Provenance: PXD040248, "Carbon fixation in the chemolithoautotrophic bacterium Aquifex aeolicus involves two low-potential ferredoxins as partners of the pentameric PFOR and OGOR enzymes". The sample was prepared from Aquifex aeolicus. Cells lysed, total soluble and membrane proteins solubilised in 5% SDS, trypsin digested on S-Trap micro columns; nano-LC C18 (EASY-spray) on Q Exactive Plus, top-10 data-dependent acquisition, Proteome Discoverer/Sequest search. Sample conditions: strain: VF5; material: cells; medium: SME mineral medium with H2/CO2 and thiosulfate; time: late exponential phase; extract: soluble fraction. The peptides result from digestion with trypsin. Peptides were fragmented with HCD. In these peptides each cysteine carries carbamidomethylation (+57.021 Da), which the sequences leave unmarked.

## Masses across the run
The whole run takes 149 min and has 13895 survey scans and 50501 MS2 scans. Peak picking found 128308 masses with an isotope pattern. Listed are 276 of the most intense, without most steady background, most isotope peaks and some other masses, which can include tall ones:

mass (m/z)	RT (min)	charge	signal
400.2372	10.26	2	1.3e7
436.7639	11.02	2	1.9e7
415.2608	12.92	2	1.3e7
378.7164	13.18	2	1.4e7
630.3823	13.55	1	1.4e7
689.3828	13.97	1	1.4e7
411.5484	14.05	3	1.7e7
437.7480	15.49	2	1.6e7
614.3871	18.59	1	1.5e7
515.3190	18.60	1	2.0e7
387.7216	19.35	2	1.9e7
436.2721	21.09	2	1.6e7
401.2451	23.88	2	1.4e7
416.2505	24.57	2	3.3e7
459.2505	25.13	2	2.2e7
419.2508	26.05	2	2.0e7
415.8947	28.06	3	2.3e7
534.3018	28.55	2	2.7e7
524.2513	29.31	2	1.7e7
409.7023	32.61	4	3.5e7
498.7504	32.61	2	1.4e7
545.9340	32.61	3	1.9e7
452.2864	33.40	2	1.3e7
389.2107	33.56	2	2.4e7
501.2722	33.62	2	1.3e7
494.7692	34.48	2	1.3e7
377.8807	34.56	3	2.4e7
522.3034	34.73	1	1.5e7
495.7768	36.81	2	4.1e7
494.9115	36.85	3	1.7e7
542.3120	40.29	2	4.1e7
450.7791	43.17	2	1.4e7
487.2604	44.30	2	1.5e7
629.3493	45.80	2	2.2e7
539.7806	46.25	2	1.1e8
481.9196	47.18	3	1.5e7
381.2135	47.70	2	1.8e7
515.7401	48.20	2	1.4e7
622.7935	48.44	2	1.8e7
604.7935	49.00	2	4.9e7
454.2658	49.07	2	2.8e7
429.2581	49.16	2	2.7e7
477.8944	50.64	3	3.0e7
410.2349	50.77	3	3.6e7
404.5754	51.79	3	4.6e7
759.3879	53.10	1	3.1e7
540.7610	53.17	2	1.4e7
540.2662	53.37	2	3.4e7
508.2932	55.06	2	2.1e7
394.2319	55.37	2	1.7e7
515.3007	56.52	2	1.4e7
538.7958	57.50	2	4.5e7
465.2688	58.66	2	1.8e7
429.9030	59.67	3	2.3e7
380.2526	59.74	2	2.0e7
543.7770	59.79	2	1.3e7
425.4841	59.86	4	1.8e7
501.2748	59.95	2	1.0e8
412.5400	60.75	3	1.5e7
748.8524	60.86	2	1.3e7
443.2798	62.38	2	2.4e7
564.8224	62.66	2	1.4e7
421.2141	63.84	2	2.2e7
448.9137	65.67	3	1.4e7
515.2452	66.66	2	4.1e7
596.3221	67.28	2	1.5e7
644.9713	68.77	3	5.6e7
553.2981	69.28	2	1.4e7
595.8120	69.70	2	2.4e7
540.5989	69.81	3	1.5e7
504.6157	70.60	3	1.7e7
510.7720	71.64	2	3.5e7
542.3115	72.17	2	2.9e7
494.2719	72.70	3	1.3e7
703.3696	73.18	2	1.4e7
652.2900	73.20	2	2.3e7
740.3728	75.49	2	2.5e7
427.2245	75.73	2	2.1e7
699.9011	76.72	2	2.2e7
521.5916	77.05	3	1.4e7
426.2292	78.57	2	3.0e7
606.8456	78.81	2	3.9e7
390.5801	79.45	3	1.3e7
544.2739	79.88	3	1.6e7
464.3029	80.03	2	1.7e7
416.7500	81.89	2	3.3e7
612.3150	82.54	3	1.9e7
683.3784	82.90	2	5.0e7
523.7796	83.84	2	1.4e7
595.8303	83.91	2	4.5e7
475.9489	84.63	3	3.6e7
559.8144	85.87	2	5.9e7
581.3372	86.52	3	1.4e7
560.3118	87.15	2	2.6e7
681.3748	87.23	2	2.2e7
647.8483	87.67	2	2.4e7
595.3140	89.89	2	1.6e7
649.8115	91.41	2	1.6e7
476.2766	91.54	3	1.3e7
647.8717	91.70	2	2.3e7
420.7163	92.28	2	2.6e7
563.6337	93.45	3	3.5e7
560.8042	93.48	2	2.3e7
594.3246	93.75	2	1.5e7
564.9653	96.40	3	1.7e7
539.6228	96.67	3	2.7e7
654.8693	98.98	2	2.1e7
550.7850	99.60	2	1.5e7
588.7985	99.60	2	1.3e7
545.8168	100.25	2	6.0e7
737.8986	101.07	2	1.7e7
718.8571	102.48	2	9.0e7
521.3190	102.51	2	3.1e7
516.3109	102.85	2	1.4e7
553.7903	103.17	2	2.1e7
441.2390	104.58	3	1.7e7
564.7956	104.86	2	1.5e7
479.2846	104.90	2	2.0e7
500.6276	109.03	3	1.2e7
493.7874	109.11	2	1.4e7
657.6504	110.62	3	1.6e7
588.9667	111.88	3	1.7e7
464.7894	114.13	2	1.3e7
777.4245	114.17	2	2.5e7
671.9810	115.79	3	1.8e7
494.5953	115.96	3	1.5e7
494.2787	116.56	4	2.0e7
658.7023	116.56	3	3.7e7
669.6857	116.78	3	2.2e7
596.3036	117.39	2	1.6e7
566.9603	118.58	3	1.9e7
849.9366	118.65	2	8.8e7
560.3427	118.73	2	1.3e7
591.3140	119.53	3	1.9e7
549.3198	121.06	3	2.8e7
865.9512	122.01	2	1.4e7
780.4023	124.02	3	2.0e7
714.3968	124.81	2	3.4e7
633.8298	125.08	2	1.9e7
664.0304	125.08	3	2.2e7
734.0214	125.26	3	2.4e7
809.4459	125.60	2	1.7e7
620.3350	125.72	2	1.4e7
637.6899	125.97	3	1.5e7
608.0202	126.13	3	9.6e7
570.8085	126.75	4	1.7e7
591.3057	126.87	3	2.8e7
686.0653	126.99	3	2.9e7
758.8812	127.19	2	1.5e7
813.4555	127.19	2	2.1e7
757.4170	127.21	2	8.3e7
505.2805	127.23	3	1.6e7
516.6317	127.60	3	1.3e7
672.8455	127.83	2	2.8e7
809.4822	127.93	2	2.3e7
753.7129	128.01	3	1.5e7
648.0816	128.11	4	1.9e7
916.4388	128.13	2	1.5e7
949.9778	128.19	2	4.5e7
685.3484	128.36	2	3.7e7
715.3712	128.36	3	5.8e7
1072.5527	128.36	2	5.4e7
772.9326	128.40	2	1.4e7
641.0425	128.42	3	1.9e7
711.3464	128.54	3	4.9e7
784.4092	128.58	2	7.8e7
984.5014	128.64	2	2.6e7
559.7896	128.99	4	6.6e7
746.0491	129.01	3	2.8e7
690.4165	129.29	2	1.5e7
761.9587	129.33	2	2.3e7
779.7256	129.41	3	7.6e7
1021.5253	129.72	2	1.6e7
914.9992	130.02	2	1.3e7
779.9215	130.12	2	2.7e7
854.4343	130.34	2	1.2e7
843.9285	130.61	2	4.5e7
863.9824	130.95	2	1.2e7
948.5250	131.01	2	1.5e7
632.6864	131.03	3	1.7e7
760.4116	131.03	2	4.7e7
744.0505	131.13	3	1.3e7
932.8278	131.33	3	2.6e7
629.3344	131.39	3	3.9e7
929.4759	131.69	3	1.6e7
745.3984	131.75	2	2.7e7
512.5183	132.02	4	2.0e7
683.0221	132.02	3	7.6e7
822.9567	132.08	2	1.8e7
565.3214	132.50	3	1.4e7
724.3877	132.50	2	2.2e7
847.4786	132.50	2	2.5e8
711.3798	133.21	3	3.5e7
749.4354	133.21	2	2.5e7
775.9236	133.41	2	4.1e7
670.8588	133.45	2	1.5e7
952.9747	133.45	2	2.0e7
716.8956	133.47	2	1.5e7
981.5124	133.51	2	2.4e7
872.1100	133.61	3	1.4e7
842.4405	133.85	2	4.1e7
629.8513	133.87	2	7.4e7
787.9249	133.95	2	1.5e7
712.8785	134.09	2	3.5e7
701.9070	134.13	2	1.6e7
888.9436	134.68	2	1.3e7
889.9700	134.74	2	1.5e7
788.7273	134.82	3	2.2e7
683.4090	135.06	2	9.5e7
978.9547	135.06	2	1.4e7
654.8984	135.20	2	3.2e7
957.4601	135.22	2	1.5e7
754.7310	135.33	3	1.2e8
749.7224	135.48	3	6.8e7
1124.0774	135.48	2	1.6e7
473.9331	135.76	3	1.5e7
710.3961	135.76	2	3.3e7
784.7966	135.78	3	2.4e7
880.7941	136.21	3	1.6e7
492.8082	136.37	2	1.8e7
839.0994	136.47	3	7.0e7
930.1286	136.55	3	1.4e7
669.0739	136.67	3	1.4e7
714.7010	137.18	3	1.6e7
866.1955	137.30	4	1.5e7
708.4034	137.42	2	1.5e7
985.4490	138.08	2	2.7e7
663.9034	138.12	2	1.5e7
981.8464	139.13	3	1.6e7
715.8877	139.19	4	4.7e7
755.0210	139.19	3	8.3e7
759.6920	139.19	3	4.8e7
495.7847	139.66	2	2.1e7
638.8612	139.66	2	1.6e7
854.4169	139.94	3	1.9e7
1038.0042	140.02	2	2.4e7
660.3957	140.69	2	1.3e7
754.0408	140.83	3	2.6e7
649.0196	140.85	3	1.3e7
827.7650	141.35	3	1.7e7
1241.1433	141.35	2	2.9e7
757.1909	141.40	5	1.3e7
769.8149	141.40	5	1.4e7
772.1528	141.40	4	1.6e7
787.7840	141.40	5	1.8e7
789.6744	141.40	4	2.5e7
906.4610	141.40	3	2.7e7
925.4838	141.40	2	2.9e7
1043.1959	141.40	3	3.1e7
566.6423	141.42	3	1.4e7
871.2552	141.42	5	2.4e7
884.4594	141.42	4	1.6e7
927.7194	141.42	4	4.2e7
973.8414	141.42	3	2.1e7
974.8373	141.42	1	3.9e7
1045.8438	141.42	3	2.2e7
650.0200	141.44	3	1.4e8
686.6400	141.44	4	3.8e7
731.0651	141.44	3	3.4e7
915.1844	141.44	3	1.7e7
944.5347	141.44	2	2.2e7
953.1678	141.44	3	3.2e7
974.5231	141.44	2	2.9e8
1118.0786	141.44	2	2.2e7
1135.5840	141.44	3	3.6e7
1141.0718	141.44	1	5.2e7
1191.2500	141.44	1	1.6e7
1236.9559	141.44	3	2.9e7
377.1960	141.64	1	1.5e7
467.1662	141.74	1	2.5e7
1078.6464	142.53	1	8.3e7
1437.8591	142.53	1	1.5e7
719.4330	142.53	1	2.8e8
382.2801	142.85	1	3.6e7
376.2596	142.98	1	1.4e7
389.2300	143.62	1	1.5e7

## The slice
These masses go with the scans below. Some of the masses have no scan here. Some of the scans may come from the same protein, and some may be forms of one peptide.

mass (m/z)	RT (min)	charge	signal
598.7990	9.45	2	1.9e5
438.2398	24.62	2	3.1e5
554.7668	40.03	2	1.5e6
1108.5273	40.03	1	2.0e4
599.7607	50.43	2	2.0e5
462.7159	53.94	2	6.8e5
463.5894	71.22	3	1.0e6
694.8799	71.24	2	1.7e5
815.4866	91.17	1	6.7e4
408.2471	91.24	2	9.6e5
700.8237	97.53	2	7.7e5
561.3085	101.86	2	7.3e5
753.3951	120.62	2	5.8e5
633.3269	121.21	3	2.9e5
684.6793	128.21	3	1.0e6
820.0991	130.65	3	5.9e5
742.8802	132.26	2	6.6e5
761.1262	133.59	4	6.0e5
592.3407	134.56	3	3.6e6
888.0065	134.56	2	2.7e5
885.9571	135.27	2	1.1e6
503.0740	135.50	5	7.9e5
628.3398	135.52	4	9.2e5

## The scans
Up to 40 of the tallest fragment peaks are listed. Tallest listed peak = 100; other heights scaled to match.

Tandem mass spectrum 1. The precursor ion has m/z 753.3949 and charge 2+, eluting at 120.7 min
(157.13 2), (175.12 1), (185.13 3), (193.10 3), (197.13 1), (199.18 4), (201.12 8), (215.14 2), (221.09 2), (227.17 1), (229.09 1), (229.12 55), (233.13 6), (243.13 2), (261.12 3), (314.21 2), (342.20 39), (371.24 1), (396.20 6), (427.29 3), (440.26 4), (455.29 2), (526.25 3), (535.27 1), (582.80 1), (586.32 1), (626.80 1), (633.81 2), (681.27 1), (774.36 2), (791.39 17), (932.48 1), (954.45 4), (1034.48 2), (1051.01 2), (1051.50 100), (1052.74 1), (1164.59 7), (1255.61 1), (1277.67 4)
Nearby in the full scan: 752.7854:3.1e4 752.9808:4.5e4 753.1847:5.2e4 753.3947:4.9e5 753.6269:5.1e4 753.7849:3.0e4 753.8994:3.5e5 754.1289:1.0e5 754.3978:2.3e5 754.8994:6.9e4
Top hit: VEIIPYPCYPVR
Certainty: very strong
Also possible: none
Source protein: GDP-mannose:di-myo-inositol-1,3'-phosphate beta-1,2-mannosyltransferase (mds, O67214)
Fragment assignments:
| m/z | ion |
|---|---|
| 175.12 | y1+ |
| 197.13 | int(PV) |
| 199.18 | int(II-CO) |
| 201.12 | a2+ |
| 215.14 | int(EI-CO) |
| 227.17 | int(II) |
| 229.12 | b2+ |
| 233.13 | int(PY-CO) |
| 243.13 | int(EI) |
| 261.12 | int(PY) |
| 314.21 | a3+ |
| 342.20 | b3+ |
| 371.24 | y3+ |
| 396.20 | y6++ |
| 427.29 | a4+ |
| 455.29 | b4+ |
| 526.25 | y8++ |
| 582.80 | y9++ |
| 681.27 | int(PYPCY) |
| 774.36 | y6-NH3+ |
| 791.39 | y6+ |
| 954.45 | y7+ |
| 1034.48 | y8-NH3+ |
| 1051.50 | y8+ |
| 1164.59 | y9+ |
| 1277.67 | y10+ |

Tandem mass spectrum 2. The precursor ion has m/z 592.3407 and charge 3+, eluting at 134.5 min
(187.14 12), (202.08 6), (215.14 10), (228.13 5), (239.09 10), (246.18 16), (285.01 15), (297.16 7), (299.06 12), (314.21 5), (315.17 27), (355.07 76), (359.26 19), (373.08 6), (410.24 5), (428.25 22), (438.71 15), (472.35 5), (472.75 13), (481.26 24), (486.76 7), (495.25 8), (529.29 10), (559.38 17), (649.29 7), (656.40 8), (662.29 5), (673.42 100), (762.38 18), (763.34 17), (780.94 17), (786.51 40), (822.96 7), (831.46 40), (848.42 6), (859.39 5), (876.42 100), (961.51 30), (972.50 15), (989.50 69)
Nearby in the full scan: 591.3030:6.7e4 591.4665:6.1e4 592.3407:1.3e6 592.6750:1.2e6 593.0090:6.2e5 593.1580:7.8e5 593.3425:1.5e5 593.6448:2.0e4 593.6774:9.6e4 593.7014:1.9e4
Top hit: ITDRFENLINSILVK
Certainty: very strong
Also possible: none
Source protein: GDP-mannose:di-myo-inositol-1,3'-phosphate beta-1,2-mannosyltransferase (mds, O67214)
Fragment assignments:
| m/z | ion |
|---|---|
| 187.14 | a2+ |
| 202.08 | int(NS) |
| 215.14 | b2+ |
| 228.13 | int(NL) |
| 246.18 | y2+ |
| 297.16 | int(INS-H2O) |
| 314.21 | int(SIL) |
| 315.17 | int(INS) |
| 359.26 | y3+ |
| 428.25 | int(LINS) |
| 438.71 | b7++ |
| 472.35 | y4+ |
| 495.25 | b8++ |
| 559.38 | y5+ |
| 656.40 | y6-NH3+ |
| 673.42 | y6+ |
| 762.38 | b6+ |
| 780.94 | y13++ |
| 786.51 | y7+ |
| 822.96 | y14-NH3++ |
| 831.46 | y14++ |
| 848.42 | a7+ |
| 859.39 | b7-NH3+ |
| 876.42 | b7+ |
| 961.51 | a8+ |
| 989.50 | b8+ |

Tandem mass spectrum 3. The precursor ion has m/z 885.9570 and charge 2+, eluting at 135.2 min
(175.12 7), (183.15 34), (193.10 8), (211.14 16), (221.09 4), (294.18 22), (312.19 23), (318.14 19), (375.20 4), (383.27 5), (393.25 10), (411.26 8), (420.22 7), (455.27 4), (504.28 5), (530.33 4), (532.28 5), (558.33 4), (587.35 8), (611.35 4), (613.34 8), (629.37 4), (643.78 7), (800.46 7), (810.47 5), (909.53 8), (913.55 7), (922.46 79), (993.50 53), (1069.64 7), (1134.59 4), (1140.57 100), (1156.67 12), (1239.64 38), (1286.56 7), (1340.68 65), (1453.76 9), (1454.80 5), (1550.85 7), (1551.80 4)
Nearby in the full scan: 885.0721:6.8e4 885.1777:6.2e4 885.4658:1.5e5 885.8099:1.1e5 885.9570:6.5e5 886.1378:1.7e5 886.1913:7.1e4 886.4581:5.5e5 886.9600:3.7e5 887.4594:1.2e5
Top hit: GYPITVFAPYLESASR
Certainty: very strong
Also possible: none
Source protein: GDP-mannose:di-myo-inositol-1,3'-phosphate beta-1,2-mannosyltransferase (mds, O67214)
Fragment assignments:
| m/z | ion |
|---|---|
| 175.12 | y1+ |
| 183.15 | int(PI-CO) |
| 193.10 | a2+ |
| 211.14 | int(PI) |
| 221.09 | b2+ |
| 294.18 | int(PIT-H2O) |
| 312.19 | int(PIT) |
| 318.14 | b3+ |
| 411.26 | int(PITV) |
| 420.22 | y4+ |
| 504.28 | a5+ |
| 532.28 | b5+ |
| 558.33 | int(PITVF) |
| 613.34 | b6-H2O+ |
| 629.37 | int(PITVFA) |
| 922.46 | y8+ |
| 993.50 | y9+ |
| 1140.57 | y10+ |
| 1239.64 | y11+ |
| 1340.68 | y12+ |
| 1453.76 | y13+ |
Probable co-eluting peptide: GFRPPALAVILVGNDPASEIYVNNK [z=3] - y3+ 375.20, b8+ 810.47, b9+ 909.53, y10+ 1134.59

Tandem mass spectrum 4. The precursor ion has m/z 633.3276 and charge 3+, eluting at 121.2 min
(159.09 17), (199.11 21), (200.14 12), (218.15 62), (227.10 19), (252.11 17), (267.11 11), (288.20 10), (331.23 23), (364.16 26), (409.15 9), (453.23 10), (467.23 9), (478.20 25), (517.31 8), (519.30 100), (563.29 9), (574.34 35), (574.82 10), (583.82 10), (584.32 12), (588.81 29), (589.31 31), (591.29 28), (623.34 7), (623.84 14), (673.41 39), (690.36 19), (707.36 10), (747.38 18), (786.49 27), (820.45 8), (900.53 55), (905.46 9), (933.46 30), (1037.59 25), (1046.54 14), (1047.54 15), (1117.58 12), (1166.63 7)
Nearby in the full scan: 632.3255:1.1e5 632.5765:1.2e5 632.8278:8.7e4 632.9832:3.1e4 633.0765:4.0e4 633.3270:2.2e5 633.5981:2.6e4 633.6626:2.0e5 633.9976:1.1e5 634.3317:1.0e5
Top hit: GIPSIAIIHEGDYEDIR
Certainty: weak
Also possible: none
Source protein: GDP-mannose:di-myo-inositol-1,3'-phosphate beta-1,2-mannosyltransferase (mds, O67214), if the peptide is right
Fragment assignments:
| m/z | ion |
|---|---|
| 288.20 | y2+ |

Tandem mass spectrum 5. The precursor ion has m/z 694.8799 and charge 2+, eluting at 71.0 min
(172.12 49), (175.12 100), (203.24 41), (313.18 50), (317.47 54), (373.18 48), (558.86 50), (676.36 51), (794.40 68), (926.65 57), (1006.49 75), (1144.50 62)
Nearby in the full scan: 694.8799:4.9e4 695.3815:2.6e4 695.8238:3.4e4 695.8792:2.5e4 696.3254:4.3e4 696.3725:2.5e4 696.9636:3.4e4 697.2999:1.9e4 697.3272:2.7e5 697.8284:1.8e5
Top hit: LIRPDEEYVVR
Certainty: strong
Also possible: none
Source protein: GDP-mannose:di-myo-inositol-1,3'-phosphate beta-1,2-mannosyltransferase (mds, O67214)
Fragment assignments:
| m/z | ion |
|---|---|
| 175.12 | y1+ |
| 794.40 | y6+ |
| 1006.49 | y8+ |

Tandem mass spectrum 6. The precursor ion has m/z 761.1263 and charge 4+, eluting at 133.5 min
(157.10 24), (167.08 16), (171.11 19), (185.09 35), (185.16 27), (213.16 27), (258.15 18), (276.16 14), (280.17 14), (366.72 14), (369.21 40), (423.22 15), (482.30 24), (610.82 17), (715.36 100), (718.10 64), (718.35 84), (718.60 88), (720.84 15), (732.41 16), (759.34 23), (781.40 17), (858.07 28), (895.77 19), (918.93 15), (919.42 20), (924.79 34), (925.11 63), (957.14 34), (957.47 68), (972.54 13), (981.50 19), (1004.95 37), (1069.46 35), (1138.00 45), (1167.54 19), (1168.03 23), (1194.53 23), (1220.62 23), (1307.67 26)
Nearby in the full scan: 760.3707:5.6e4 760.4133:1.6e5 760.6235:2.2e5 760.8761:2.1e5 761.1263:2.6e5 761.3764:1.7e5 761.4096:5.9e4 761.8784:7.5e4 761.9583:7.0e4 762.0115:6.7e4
Top hit: GIPSIAIIHEGDYEDIRYTDMNIFEK selected as M+2
Certainty: very strong
Also possible: none
Source protein: GDP-mannose:di-myo-inositol-1,3'-phosphate beta-1,2-mannosyltransferase (mds, O67214)
Fragment assignments:
| m/z | ion |
|---|---|
| 171.11 | b2+ |
| 258.15 | y2-H2O+ |
| 276.16 | y2+ |
| 369.21 | int(PSIA) |
| 423.22 | y3+ |
| 482.30 | int(PSIAI) |
| 715.36 | y11++ |
| 718.10 | y24++++ |
| 718.35 | y24++++ M+1 |
| 718.60 | y24++++ M+2 |
| 781.40 | y6+ |
| 858.07 | y21+++ |
| 895.77 | y22+++ |
| 918.93 | y14++ |
| 924.79 | y23+++ |
| 925.11 | y23+++ M+1 |
| 957.14 | y24+++ |
| 1004.95 | y16++ |
| 1069.46 | y17++ |
| 1138.00 | y18++ |
| 1194.53 | y19++ |

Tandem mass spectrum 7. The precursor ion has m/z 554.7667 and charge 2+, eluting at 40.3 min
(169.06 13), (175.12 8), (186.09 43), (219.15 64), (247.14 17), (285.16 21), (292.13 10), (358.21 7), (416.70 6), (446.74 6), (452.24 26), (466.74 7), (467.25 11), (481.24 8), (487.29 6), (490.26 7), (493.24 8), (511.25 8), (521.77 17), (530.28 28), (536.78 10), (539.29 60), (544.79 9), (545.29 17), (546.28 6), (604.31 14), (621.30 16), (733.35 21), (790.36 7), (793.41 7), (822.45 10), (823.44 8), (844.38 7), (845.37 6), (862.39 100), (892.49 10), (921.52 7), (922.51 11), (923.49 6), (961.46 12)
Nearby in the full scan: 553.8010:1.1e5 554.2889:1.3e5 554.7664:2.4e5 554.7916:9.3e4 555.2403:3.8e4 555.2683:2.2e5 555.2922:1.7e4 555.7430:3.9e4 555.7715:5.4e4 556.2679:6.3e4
Top hit: FVEENSVER
Certainty: very strong
Also possible: none
Source protein: GDP-mannose:di-myo-inositol-1,3'-phosphate beta-1,2-mannosyltransferase (mds, O67214)
Fragment assignments:
| m/z | ion |
|---|---|
| 175.12 | y1+ |
| 219.15 | a2+ |
| 247.14 | b2+ |
| 481.24 | y8++ |
| 490.26 | y4+ |
| 604.31 | y5+ |
| 733.35 | y6+ |
| 844.38 | y7-H2O+ |
| 845.37 | y7-NH3+ |
| 862.39 | y7+ |
| 961.46 | y8+ |

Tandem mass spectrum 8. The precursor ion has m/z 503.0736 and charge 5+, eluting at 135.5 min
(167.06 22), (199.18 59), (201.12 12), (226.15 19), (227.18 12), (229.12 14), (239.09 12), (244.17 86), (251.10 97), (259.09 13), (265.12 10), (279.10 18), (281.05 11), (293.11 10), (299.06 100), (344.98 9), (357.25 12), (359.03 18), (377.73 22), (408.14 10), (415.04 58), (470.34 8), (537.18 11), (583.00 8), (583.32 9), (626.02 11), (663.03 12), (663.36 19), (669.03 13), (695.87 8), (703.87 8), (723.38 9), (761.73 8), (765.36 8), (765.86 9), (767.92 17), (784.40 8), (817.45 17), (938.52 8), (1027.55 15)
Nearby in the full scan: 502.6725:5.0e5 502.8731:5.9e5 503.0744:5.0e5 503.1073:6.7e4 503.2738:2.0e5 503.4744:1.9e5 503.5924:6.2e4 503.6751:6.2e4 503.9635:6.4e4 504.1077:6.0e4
Top hit: ILDYEEIVKELHSADFHLLPK selected as M+2
Certainty: very strong
Also possible: none
Source protein: GDP-mannose:di-myo-inositol-1,3'-phosphate beta-1,2-mannosyltransferase (mds, O67214)
Fragment assignments:
| m/z | ion |
|---|---|
| 199.18 | a2+ |
| 226.15 | y2-H2O+ |
| 227.18 | b2+ |
| 244.17 | y2+ |
| 357.25 | y3+ |
| 377.73 | y6++ |
| 408.14 | int(DYE) |
| 470.34 | y4+ |
| 537.18 | int(DYEE) |
| 583.00 | y15+++ |
| 626.02 | y16+++ |
| 669.03 | y17+++ |
| 703.87 | y12++ |
| 723.38 | y18+++ |
| 761.73 | y19+++ |
| 767.92 | y13++ |
| 817.45 | y14++ |
| 938.52 | y16++ |
| 1027.55 | y9+ |

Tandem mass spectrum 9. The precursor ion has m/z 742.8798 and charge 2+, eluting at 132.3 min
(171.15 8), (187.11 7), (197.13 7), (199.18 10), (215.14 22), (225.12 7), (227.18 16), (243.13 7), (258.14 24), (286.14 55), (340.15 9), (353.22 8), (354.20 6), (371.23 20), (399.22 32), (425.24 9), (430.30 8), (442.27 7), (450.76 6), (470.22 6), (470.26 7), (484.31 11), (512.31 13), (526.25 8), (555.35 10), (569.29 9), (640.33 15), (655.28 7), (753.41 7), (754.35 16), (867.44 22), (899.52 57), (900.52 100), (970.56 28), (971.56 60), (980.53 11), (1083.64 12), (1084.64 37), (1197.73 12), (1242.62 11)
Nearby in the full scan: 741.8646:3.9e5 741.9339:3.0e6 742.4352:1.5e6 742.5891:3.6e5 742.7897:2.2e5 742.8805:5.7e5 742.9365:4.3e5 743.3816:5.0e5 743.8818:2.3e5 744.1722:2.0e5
Top hit: EIDFLIVESYEK
Certainty: very strong
Also possible: none
Source protein: GDP-mannose:di-myo-inositol-1,3'-phosphate beta-1,2-mannosyltransferase (mds, O67214)
Fragment assignments:
| m/z | ion |
|---|---|
| 215.14 | a2+ |
| 225.12 | b2-H2O+ |
| 243.13 | b2+ |
| 258.14 | y2-H2O+ |
| 340.15 | b3-H2O+ |
| 526.25 | y4+ |
| 754.35 | y6+ |
| 867.44 | y7+ |
| 980.53 | y8+ |
| 1242.62 | y10+ |

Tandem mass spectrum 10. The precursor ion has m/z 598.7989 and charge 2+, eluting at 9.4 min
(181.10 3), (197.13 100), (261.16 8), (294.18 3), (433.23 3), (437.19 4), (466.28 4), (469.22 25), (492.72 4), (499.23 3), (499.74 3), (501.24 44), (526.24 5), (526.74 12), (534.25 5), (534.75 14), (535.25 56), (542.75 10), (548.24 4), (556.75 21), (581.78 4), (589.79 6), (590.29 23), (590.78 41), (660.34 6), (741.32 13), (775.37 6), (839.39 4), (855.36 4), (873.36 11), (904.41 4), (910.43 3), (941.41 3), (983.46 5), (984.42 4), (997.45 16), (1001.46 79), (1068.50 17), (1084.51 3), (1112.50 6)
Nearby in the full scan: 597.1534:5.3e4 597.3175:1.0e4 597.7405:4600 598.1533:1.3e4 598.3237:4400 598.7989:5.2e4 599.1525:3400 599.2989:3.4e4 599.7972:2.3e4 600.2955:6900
Top hit: KASADEEYRK
Certainty: very strong
Also possible: none
Source protein: GDP-mannose:di-myo-inositol-1,3'-phosphate beta-1,2-mannosyltransferase (mds, O67214)
Fragment assignments:
| m/z | ion |
|---|---|
| 466.28 | y3+ |
| 499.23 | y8++ |
| 499.74 | y8++ M+1 |
| 526.24 | y9-NH3++ |
| 534.75 | y9++ |
| 589.79 | parent-H2O++ |
| 590.29 | parent-NH3++ |
| 839.39 | y6+ |
| 910.43 | y7+ |
| 997.45 | y8+ |
| 1068.50 | y9+ |

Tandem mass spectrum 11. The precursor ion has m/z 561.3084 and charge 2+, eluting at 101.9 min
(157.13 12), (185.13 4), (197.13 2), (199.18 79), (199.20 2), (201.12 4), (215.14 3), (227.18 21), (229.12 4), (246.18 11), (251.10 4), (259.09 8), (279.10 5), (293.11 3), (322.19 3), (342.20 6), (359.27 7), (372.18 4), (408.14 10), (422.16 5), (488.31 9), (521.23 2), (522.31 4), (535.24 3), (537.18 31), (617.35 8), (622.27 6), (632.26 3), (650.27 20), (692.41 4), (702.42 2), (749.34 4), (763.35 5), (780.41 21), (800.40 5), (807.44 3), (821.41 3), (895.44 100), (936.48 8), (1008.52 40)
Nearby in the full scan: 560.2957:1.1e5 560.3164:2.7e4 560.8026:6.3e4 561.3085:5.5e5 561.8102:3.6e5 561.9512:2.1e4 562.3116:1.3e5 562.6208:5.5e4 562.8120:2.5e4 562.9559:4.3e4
Top hit: ILDYEEIVK
Certainty: very strong
Also possible: none
Source protein: GDP-mannose:di-myo-inositol-1,3'-phosphate beta-1,2-mannosyltransferase (mds, O67214)
Fragment assignments:
| m/z | ion |
|---|---|
| 199.18 | a2+ |
| 201.12 | int(LD-CO) |
| 227.18 | b2+ |
| 229.12 | int(LD) |
| 246.18 | y2+ |
| 251.10 | int(DY-CO) |
| 259.09 | int(EE) |
| 279.10 | int(DY) |
| 293.11 | int(YE) |
| 342.20 | b3+ |
| 359.27 | y3+ |
| 372.18 | int(EEI) |
| 408.14 | int(DYE) |
| 422.16 | int(YEE) |
| 488.31 | y4+ |
| 521.23 | int(LDYE) |
| 535.24 | int(YEEI) |
| 537.18 | int(DYEE) |
| 617.35 | y5+ |
| 763.35 | b6+ |
| 780.41 | y6+ |
| 895.44 | y7+ |
| 1008.52 | y8+ |

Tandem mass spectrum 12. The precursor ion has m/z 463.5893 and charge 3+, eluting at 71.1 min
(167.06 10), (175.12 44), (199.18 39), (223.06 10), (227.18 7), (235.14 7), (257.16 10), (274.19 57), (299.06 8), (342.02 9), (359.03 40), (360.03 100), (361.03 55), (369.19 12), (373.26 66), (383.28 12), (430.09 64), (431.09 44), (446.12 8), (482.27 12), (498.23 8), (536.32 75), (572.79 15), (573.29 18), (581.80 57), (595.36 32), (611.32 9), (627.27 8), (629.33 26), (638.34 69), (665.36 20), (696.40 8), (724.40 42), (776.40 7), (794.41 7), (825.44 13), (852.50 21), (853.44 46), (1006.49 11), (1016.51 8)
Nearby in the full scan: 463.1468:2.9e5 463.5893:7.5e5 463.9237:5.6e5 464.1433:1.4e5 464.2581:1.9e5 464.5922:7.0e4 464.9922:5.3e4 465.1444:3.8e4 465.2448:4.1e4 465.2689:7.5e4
Same neutral mass as scan 5, in a different charge state and at about the same time. Recurring here: scan 5's y1+, y6+ and y8+.
Top hit: LIRPDEEYVVR
Certainty: very strong
Also possible: none
Source protein: GDP-mannose:di-myo-inositol-1,3'-phosphate beta-1,2-mannosyltransferase (mds, O67214)
Fragment assignments:
| m/z | ion |
|---|---|
| 175.12 | y1+ |
| 199.18 | a2+ |
| 227.18 | b2+ |
| 257.16 | y2-NH3+ |
| 274.19 | y2+ |
| 369.19 | int(RPD) |
| 373.26 | y3+ |
| 383.28 | b3+ |
| 482.27 | int(IRPD) |
| 498.23 | int(RPDE) |
| 536.32 | y4+ |
| 572.79 | y9-H2O++ |
| 573.29 | y9-H2O++ M+1 |
| 581.80 | y9++ |
| 595.36 | b5+ |
| 629.33 | y10-H2O++ |
| 638.34 | y10++ |
| 665.36 | y5+ |
| 696.40 | a6+ |
| 724.40 | b6+ |
| 776.40 | y6-H2O+ |
| 794.41 | y6+ |
| 825.44 | a7+ |
| 853.44 | b7+ |
| 1006.49 | y8+ |
| 1016.51 | b8+ |

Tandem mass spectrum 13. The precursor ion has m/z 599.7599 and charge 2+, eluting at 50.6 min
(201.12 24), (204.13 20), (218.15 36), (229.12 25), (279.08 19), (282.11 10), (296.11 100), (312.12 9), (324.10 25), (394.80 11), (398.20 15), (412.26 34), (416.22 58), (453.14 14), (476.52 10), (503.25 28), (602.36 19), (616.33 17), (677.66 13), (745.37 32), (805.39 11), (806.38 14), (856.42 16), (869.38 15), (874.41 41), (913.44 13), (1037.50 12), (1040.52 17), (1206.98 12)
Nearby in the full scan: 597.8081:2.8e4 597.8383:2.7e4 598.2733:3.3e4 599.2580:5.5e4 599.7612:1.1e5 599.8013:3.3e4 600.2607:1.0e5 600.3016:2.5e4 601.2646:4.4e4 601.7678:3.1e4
Top hit: CYEELSPDGK selected as M+1
Certainty: very strong
Also possible: none
Source protein: GDP-mannose:di-myo-inositol-1,3'-phosphate beta-1,2-mannosyltransferase (mds, O67214)
Fragment assignments:
| m/z | ion |
|---|---|
| 201.12 | int(LS) |
| 204.13 | y2+ |
| 296.11 | a2+ |
| 324.10 | b2+ |
| 398.20 | y4-H2O+ |
| 416.22 | y4+ |
| 453.14 | b3+ |
| 503.25 | y5+ |
| 616.33 | y6+ |
| 745.37 | y7+ |
| 874.41 | y8+ |
| 1037.50 | y9+ |

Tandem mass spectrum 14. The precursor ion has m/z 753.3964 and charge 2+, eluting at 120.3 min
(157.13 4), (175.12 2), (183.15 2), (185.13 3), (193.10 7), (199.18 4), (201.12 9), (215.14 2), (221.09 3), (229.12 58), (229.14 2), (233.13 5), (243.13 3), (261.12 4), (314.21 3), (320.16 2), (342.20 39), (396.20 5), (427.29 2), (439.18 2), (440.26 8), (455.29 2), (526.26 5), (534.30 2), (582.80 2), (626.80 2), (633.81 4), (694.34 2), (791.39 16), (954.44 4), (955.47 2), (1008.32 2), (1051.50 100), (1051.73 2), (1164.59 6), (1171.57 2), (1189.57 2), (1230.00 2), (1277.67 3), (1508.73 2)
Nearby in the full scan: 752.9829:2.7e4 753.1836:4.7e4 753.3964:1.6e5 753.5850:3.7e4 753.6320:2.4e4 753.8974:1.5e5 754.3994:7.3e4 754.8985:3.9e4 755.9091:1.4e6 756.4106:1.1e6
The same precursor as scan 1 and at about the same time. The peaks in common include that scan's y6+, y6++, y7+, y8+, y8++, y9+, y9++ and y10+.
Top hit: VEIIPYPCYPVR
Certainty: very strong
Also possible: none
Source protein: GDP-mannose:di-myo-inositol-1,3'-phosphate beta-1,2-mannosyltransferase (mds, O67214)
Fragment assignments:
| m/z | ion |
|---|---|
| 175.12 | y1+ |
| 201.12 | a2+ |
| 215.14 | int(EI-CO) |
| 229.12 | b2+ |
| 233.13 | int(PY-CO) |
| 243.13 | int(EI) |
| 261.12 | int(PY) |
| 314.21 | a3+ |
| 342.20 | b3+ |
| 396.20 | y6++ |
| 427.29 | a4+ |
| 455.29 | b4+ |
| 526.26 | y8++ |
| 534.30 | y4+ |
| 582.80 | y9++ |
| 791.39 | y6+ |
| 954.44 | y7+ |
| 1051.50 | y8+ |
| 1164.59 | y9+ |
| 1277.67 | y10+ |

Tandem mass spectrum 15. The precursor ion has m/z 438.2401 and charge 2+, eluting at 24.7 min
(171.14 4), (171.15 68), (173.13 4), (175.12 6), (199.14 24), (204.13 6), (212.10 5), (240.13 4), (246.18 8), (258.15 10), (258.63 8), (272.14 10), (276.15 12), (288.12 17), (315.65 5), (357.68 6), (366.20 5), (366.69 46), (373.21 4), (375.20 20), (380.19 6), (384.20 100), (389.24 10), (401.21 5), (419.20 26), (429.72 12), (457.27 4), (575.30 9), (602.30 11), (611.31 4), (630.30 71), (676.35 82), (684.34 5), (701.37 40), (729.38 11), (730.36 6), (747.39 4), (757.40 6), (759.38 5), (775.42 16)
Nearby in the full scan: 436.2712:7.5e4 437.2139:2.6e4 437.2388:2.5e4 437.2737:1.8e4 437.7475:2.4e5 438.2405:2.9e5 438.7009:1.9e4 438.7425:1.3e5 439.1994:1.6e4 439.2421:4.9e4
Top hit: RDFPNVK
Certainty: strong
Also possible: none
Source protein: GDP-mannose:di-myo-inositol-1,3'-phosphate beta-1,2-mannosyltransferase (mds, O67214)
Fragment assignments:
| m/z | ion |
|---|---|
| 246.18 | y2+ |
| 258.63 | b4++ |
| 272.14 | b2+ |
| 315.65 | b5++ |
| 419.20 | b3+ |
| 429.72 | parent-NH3++ |
| 457.27 | y4+ |
| 602.30 | a5+ |
| 630.30 | b5+ |
Probable co-eluting peptide: VVTGEIEK [z=2] - b2+ 199.14, y2+ 276.15, y3+ 389.24, y5+ 575.30, y6+ 676.35, y7+ 775.42

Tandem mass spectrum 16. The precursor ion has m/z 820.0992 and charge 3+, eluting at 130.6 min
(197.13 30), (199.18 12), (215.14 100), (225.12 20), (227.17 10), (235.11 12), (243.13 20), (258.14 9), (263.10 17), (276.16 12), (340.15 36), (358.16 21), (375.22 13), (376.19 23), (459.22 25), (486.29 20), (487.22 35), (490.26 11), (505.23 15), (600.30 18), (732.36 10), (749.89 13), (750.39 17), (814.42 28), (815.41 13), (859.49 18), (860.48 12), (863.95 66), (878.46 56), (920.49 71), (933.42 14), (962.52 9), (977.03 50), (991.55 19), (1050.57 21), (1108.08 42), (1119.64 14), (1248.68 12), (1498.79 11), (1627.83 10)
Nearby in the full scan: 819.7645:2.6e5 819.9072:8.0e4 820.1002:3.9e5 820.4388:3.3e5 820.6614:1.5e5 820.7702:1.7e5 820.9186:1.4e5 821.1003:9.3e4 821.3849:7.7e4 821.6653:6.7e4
Top hit: EIDFLIVESYEKLPYKDVEK selected as M+1
Certainty: very strong
Also possible: none
Source protein: GDP-mannose:di-myo-inositol-1,3'-phosphate beta-1,2-mannosyltransferase (mds, O67214)
Fragment assignments:
| m/z | ion |
|---|---|
| 199.18 | int(LI-CO) |
| 215.14 | a2+ |
| 225.12 | b2-H2O+ |
| 227.17 | int(LI) |
| 235.11 | int(DF-CO) |
| 243.13 | b2+ |
| 258.14 | y2-H2O+ |
| 263.10 | int(DF) |
| 276.16 | y2+ |
| 340.15 | b3-H2O+ |
| 358.16 | b3+ |
| 375.22 | y3+ |
| 376.19 | int(IDF) |
| 487.22 | b4-H2O+ |
| 490.26 | y4+ |
| 505.23 | b4+ |
| 600.30 | b5-H2O+ |
| 732.36 | int(PYKDVE) |
| 749.89 | y12++ |
| 750.39 | y12++ M+1 |
| 814.42 | y13++ |
| 863.95 | y14++ |
| 878.46 | y7+ |
| 920.49 | b15++ |
| 977.03 | y16++ |
| 991.55 | y8+ |
| 1050.57 | y17++ |
| 1108.08 | y18++ |
| 1119.64 | y9+ |
| 1248.68 | y10+ |
| 1498.79 | y12+ |
| 1627.83 | y13+ |

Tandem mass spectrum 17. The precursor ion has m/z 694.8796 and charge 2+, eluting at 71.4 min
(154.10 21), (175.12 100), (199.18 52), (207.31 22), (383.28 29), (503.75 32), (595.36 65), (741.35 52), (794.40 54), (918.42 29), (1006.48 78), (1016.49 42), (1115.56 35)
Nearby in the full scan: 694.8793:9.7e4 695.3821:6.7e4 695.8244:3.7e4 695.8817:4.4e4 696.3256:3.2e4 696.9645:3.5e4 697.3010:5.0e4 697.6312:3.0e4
Same precursor as scan 5 and at about the same time. Recurring here: that scan's y1+, y6+ and y8+.
Top hit: LIRPDEEYVVR
Certainty: very strong
Also possible: none
Source protein: GDP-mannose:di-myo-inositol-1,3'-phosphate beta-1,2-mannosyltransferase (mds, O67214)
Fragment assignments:
| m/z | ion |
|---|---|
| 175.12 | y1+ |
| 199.18 | a2+ |
| 383.28 | b3+ |
| 503.75 | y8++ |
| 595.36 | b5+ |
| 794.40 | y6+ |
| 1006.48 | y8+ |
| 1016.49 | b8+ |
| 1115.56 | b9+ |

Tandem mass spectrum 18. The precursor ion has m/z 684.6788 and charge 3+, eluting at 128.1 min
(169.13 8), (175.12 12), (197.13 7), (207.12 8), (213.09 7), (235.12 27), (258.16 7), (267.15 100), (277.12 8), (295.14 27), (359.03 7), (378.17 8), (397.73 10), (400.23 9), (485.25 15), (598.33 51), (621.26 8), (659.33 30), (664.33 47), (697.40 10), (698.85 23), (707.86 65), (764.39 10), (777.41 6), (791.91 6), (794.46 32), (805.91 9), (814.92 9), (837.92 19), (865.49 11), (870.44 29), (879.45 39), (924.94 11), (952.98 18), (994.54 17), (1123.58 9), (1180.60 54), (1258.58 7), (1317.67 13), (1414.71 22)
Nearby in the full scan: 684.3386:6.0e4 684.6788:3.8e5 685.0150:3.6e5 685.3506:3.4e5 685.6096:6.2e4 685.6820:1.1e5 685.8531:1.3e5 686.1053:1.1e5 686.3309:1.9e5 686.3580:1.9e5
Top hit: FFETLPHGEEAPVIFYR
Certainty: very strong
Also possible: none
Source protein: GDP-mannose:di-myo-inositol-1,3'-phosphate beta-1,2-mannosyltransferase (mds, O67214)
Fragment assignments:
| m/z | ion |
|---|---|
| 169.13 | int(PV-CO) |
| 175.12 | y1+ |
| 197.13 | int(PV) |
| 207.12 | int(PH-CO) |
| 235.12 | int(PH) |
| 267.15 | a2+ |
| 277.12 | int(FE) |
| 295.14 | b2+ |
| 378.17 | int(FET) |
| 397.73 | y6++ |
| 485.25 | y3+ |
| 598.33 | y4+ |
| 621.26 | int(PHGEEA) |
| 659.33 | y11++ |
| 697.40 | y5+ |
| 698.85 | y12-H2O++ |
| 707.86 | y12++ |
| 764.39 | y13++ |
| 794.46 | y6+ |
| 814.92 | y14++ |
| 865.49 | y7+ |
| 870.44 | y15-H2O++ |
| 879.45 | y15++ |
| 952.98 | y16++ |
| 994.54 | y8+ |
| 1123.58 | y9+ |
| 1180.60 | y10+ |
| 1258.58 | b11+ |
| 1317.67 | y11+ |
| 1414.71 | y12+ |

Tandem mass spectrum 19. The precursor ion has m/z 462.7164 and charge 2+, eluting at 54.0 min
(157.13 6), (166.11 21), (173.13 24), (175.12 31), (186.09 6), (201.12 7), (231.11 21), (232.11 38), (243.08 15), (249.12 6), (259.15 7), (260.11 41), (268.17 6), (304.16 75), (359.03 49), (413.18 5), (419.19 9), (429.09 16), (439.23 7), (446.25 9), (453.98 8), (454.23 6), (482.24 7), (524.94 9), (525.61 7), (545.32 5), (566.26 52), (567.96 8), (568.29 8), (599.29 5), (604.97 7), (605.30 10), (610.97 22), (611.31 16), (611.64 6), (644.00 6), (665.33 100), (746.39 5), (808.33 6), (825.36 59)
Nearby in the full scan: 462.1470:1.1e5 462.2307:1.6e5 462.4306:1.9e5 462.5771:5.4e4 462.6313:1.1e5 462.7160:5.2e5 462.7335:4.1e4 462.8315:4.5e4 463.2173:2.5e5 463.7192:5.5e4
Top hit: VCVFDER
Certainty: very strong
Also possible: none
Source protein: GDP-mannose:di-myo-inositol-1,3'-phosphate beta-1,2-mannosyltransferase (mds, O67214)
Fragment assignments:
| m/z | ion |
|---|---|
| 175.12 | y1+ |
| 232.11 | a2+ |
| 260.11 | b2+ |
| 304.16 | y2+ |
| 413.18 | y6++ |
| 419.19 | y3+ |
| 566.26 | y4+ |
| 665.33 | y5+ |
| 808.33 | y6-NH3+ |
| 825.36 | y6+ |

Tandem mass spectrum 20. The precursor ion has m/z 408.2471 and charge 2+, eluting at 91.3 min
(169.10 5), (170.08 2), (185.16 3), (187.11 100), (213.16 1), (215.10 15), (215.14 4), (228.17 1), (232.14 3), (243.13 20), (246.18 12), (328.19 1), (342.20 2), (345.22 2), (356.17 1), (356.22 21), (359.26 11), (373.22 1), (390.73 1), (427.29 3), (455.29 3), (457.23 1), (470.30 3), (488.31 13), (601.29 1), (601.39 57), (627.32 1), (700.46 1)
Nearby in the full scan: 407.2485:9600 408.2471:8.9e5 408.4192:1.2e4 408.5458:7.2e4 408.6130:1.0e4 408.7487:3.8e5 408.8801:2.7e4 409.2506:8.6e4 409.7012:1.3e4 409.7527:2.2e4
Top hit: DVLELVK
Certainty: very strong
Also possible: none
Source protein: GDP-mannose:di-myo-inositol-1,3'-phosphate beta-1,2-mannosyltransferase (mds, O67214)
Fragment assignments:
| m/z | ion |
|---|---|
| 185.16 | int(VL-CO) |
| 187.11 | a2+ |
| 213.16 | int(VL) |
| 215.10 | b2+ |
| 215.14 | int(LE-CO) |
| 228.17 | y2-H2O+ |
| 243.13 | int(LE) |
| 246.18 | y2+ |
| 328.19 | b3+ |
| 342.20 | int(VLE) |
| 356.22 | int(LEL) |
| 359.26 | y3+ |
| 455.29 | int(VLEL) |
| 457.23 | b4+ |
| 470.30 | y4-H2O+ |
| 488.31 | y4+ |
| 601.39 | y5+ |
| 700.46 | y6+ |

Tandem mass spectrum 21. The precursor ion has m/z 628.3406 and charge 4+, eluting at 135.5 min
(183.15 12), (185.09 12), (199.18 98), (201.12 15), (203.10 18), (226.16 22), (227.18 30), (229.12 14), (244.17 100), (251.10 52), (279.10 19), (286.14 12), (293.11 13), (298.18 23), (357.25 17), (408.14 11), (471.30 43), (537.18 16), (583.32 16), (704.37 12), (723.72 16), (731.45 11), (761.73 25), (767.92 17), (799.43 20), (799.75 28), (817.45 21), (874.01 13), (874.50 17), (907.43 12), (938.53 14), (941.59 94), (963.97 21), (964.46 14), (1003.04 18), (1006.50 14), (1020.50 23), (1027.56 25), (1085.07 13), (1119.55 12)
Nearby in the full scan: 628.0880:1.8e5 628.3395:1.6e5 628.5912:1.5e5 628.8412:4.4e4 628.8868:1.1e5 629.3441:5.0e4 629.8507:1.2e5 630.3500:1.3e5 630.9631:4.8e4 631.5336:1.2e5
Top hit: ILDYEEIVKELHSADFHLLPK selected as M+1
Certainty: very strong
Also possible: none
Source protein: GDP-mannose:di-myo-inositol-1,3'-phosphate beta-1,2-mannosyltransferase (mds, O67214)
Fragment assignments:
| m/z | ion |
|---|---|
| 199.18 | a2+ |
| 201.12 | int(LD-CO) |
| 226.16 | y2-H2O+ |
| 227.18 | b2+ |
| 229.12 | int(LD) |
| 244.17 | y2+ |
| 251.10 | int(DY-CO) |
| 279.10 | int(DY) |
| 293.11 | int(YE) |
| 357.25 | y3+ |
| 408.14 | int(DYE) |
| 537.18 | int(DYEE) |
| 761.73 | y19+++ |
| 767.92 | y13++ |
| 799.43 | y20+++ |
| 817.45 | y14++ |
| 874.01 | y15++ |
| 874.50 | y15++ M+1 |
| 938.53 | y16++ |
| 1003.04 | y17++ |
| 1020.50 | b17++ |
| 1027.56 | y9+ |

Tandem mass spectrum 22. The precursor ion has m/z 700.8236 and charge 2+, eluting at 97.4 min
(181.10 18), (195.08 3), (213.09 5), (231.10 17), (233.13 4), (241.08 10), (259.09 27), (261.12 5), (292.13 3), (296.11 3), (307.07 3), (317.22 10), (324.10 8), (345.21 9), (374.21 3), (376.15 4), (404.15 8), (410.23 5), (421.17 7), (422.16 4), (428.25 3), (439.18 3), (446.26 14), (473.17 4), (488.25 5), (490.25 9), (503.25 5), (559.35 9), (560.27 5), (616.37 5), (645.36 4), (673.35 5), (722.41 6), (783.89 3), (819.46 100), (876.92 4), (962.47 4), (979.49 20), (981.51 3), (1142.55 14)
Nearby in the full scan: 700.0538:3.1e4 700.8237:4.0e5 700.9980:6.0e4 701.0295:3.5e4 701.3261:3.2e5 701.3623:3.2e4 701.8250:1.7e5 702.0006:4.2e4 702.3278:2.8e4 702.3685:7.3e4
Top hit: EEYCPYIEGLK
Certainty: very strong
Also possible: none
Source protein: GDP-mannose:di-myo-inositol-1,3'-phosphate beta-1,2-mannosyltransferase (mds, O67214)
Fragment assignments:
| m/z | ion |
|---|---|
| 231.10 | a2+ |
| 233.13 | int(PY-CO) |
| 241.08 | b2-H2O+ |
| 259.09 | b2+ |
| 261.12 | int(PY) |
| 296.11 | int(YC-CO) |
| 317.22 | y3+ |
| 324.10 | int(YC) |
| 374.21 | int(PYI) |
| 404.15 | b3-H2O+ |
| 410.23 | y7++ |
| 422.16 | b3+ |
| 428.25 | y4-H2O+ |
| 446.26 | y4+ |
| 490.25 | y8++ |
| 503.25 | int(PYIE) |
| 559.35 | y5+ |
| 560.27 | int(PYIEG) |
| 673.35 | int(PYIEGL) |
| 722.41 | y6+ |
| 819.46 | y7+ |
| 962.47 | y8-NH3+ |
| 979.49 | y8+ |
| 1142.55 | y9+ |

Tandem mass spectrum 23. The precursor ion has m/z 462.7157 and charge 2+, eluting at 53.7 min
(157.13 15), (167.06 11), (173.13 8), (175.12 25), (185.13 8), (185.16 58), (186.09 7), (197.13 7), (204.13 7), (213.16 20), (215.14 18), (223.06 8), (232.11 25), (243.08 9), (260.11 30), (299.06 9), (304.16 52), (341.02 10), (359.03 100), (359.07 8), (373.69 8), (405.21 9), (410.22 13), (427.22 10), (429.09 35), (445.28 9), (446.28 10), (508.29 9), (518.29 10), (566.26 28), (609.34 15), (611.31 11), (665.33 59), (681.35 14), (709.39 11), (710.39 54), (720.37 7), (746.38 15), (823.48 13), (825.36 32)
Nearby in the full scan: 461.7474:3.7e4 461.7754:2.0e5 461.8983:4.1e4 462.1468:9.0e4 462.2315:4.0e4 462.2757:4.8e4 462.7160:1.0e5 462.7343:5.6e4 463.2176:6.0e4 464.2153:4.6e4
The same precursor as scan 19 and at about the same time. Recurring here: scan 19's b2+, y1+, y2+, y4+, y5+ and y6+.
Top hit: VCVFDER
Certainty: very strong
Also possible: none
Source protein: GDP-mannose:di-myo-inositol-1,3'-phosphate beta-1,2-mannosyltransferase (mds, O67214)
Fragment assignments:
| m/z | ion |
|---|---|
| 175.12 | y1+ |
| 232.11 | a2+ |
| 260.11 | b2+ |
| 304.16 | y2+ |
| 566.26 | y4+ |
| 665.33 | y5+ |
| 825.36 | y6+ |

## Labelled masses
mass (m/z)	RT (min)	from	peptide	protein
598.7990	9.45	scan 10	KASADEEYRK	mds
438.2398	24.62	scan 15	RDFPNVK	mds
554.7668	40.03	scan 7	FVEENSVER	mds
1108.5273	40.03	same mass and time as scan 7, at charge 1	FVEENSVER	mds
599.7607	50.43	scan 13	CYEELSPDGK selected as M+1	mds
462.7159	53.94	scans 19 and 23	VCVFDER	mds
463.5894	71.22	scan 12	LIRPDEEYVVR	mds
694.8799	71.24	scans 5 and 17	LIRPDEEYVVR	mds
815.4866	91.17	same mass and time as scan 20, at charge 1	DVLELVK	mds
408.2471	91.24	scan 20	DVLELVK	mds
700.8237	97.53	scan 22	EEYCPYIEGLK	mds
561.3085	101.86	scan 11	ILDYEEIVK	mds
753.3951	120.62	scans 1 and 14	VEIIPYPCYPVR	mds
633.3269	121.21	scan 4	GIPSIAIIHEGDYEDIR (uncertain)	mds, if the peptide is right
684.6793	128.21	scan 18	FFETLPHGEEAPVIFYR	mds
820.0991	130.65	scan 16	EIDFLIVESYEKLPYKDVEK selected as M+1	mds
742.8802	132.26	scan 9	EIDFLIVESYEK	mds
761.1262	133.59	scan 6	GIPSIAIIHEGDYEDIRYTDMNIFEK selected as M+2	mds
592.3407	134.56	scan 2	ITDRFENLINSILVK	mds
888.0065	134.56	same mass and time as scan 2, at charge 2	ITDRFENLINSILVK	mds
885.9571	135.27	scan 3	GYPITVFAPYLESASR	mds
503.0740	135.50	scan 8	ILDYEEIVKELHSADFHLLPK selected as M+2	mds
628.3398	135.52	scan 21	ILDYEEIVKELHSADFHLLPK selected as M+1	mds

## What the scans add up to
- Scans 1, 2, 3, 5, 6, 7, 8, 9, 10, 11, 12, 13, 14, 15, 16, 17, 18, 19, 20, 21, 22 and 23: 17 peptides of GDP-mannose:di-myo-inositol-1,3'-phosphate beta-1,2-mannosyltransferase (mds, O67214). These scans cover residues 30-45, 51-71, 84-103, 112-144, 159-170, 193-203, 207-213, 236-256, 285-308, 312-321 and 330-353 of its 356 residues. Scan 4 may belong here too.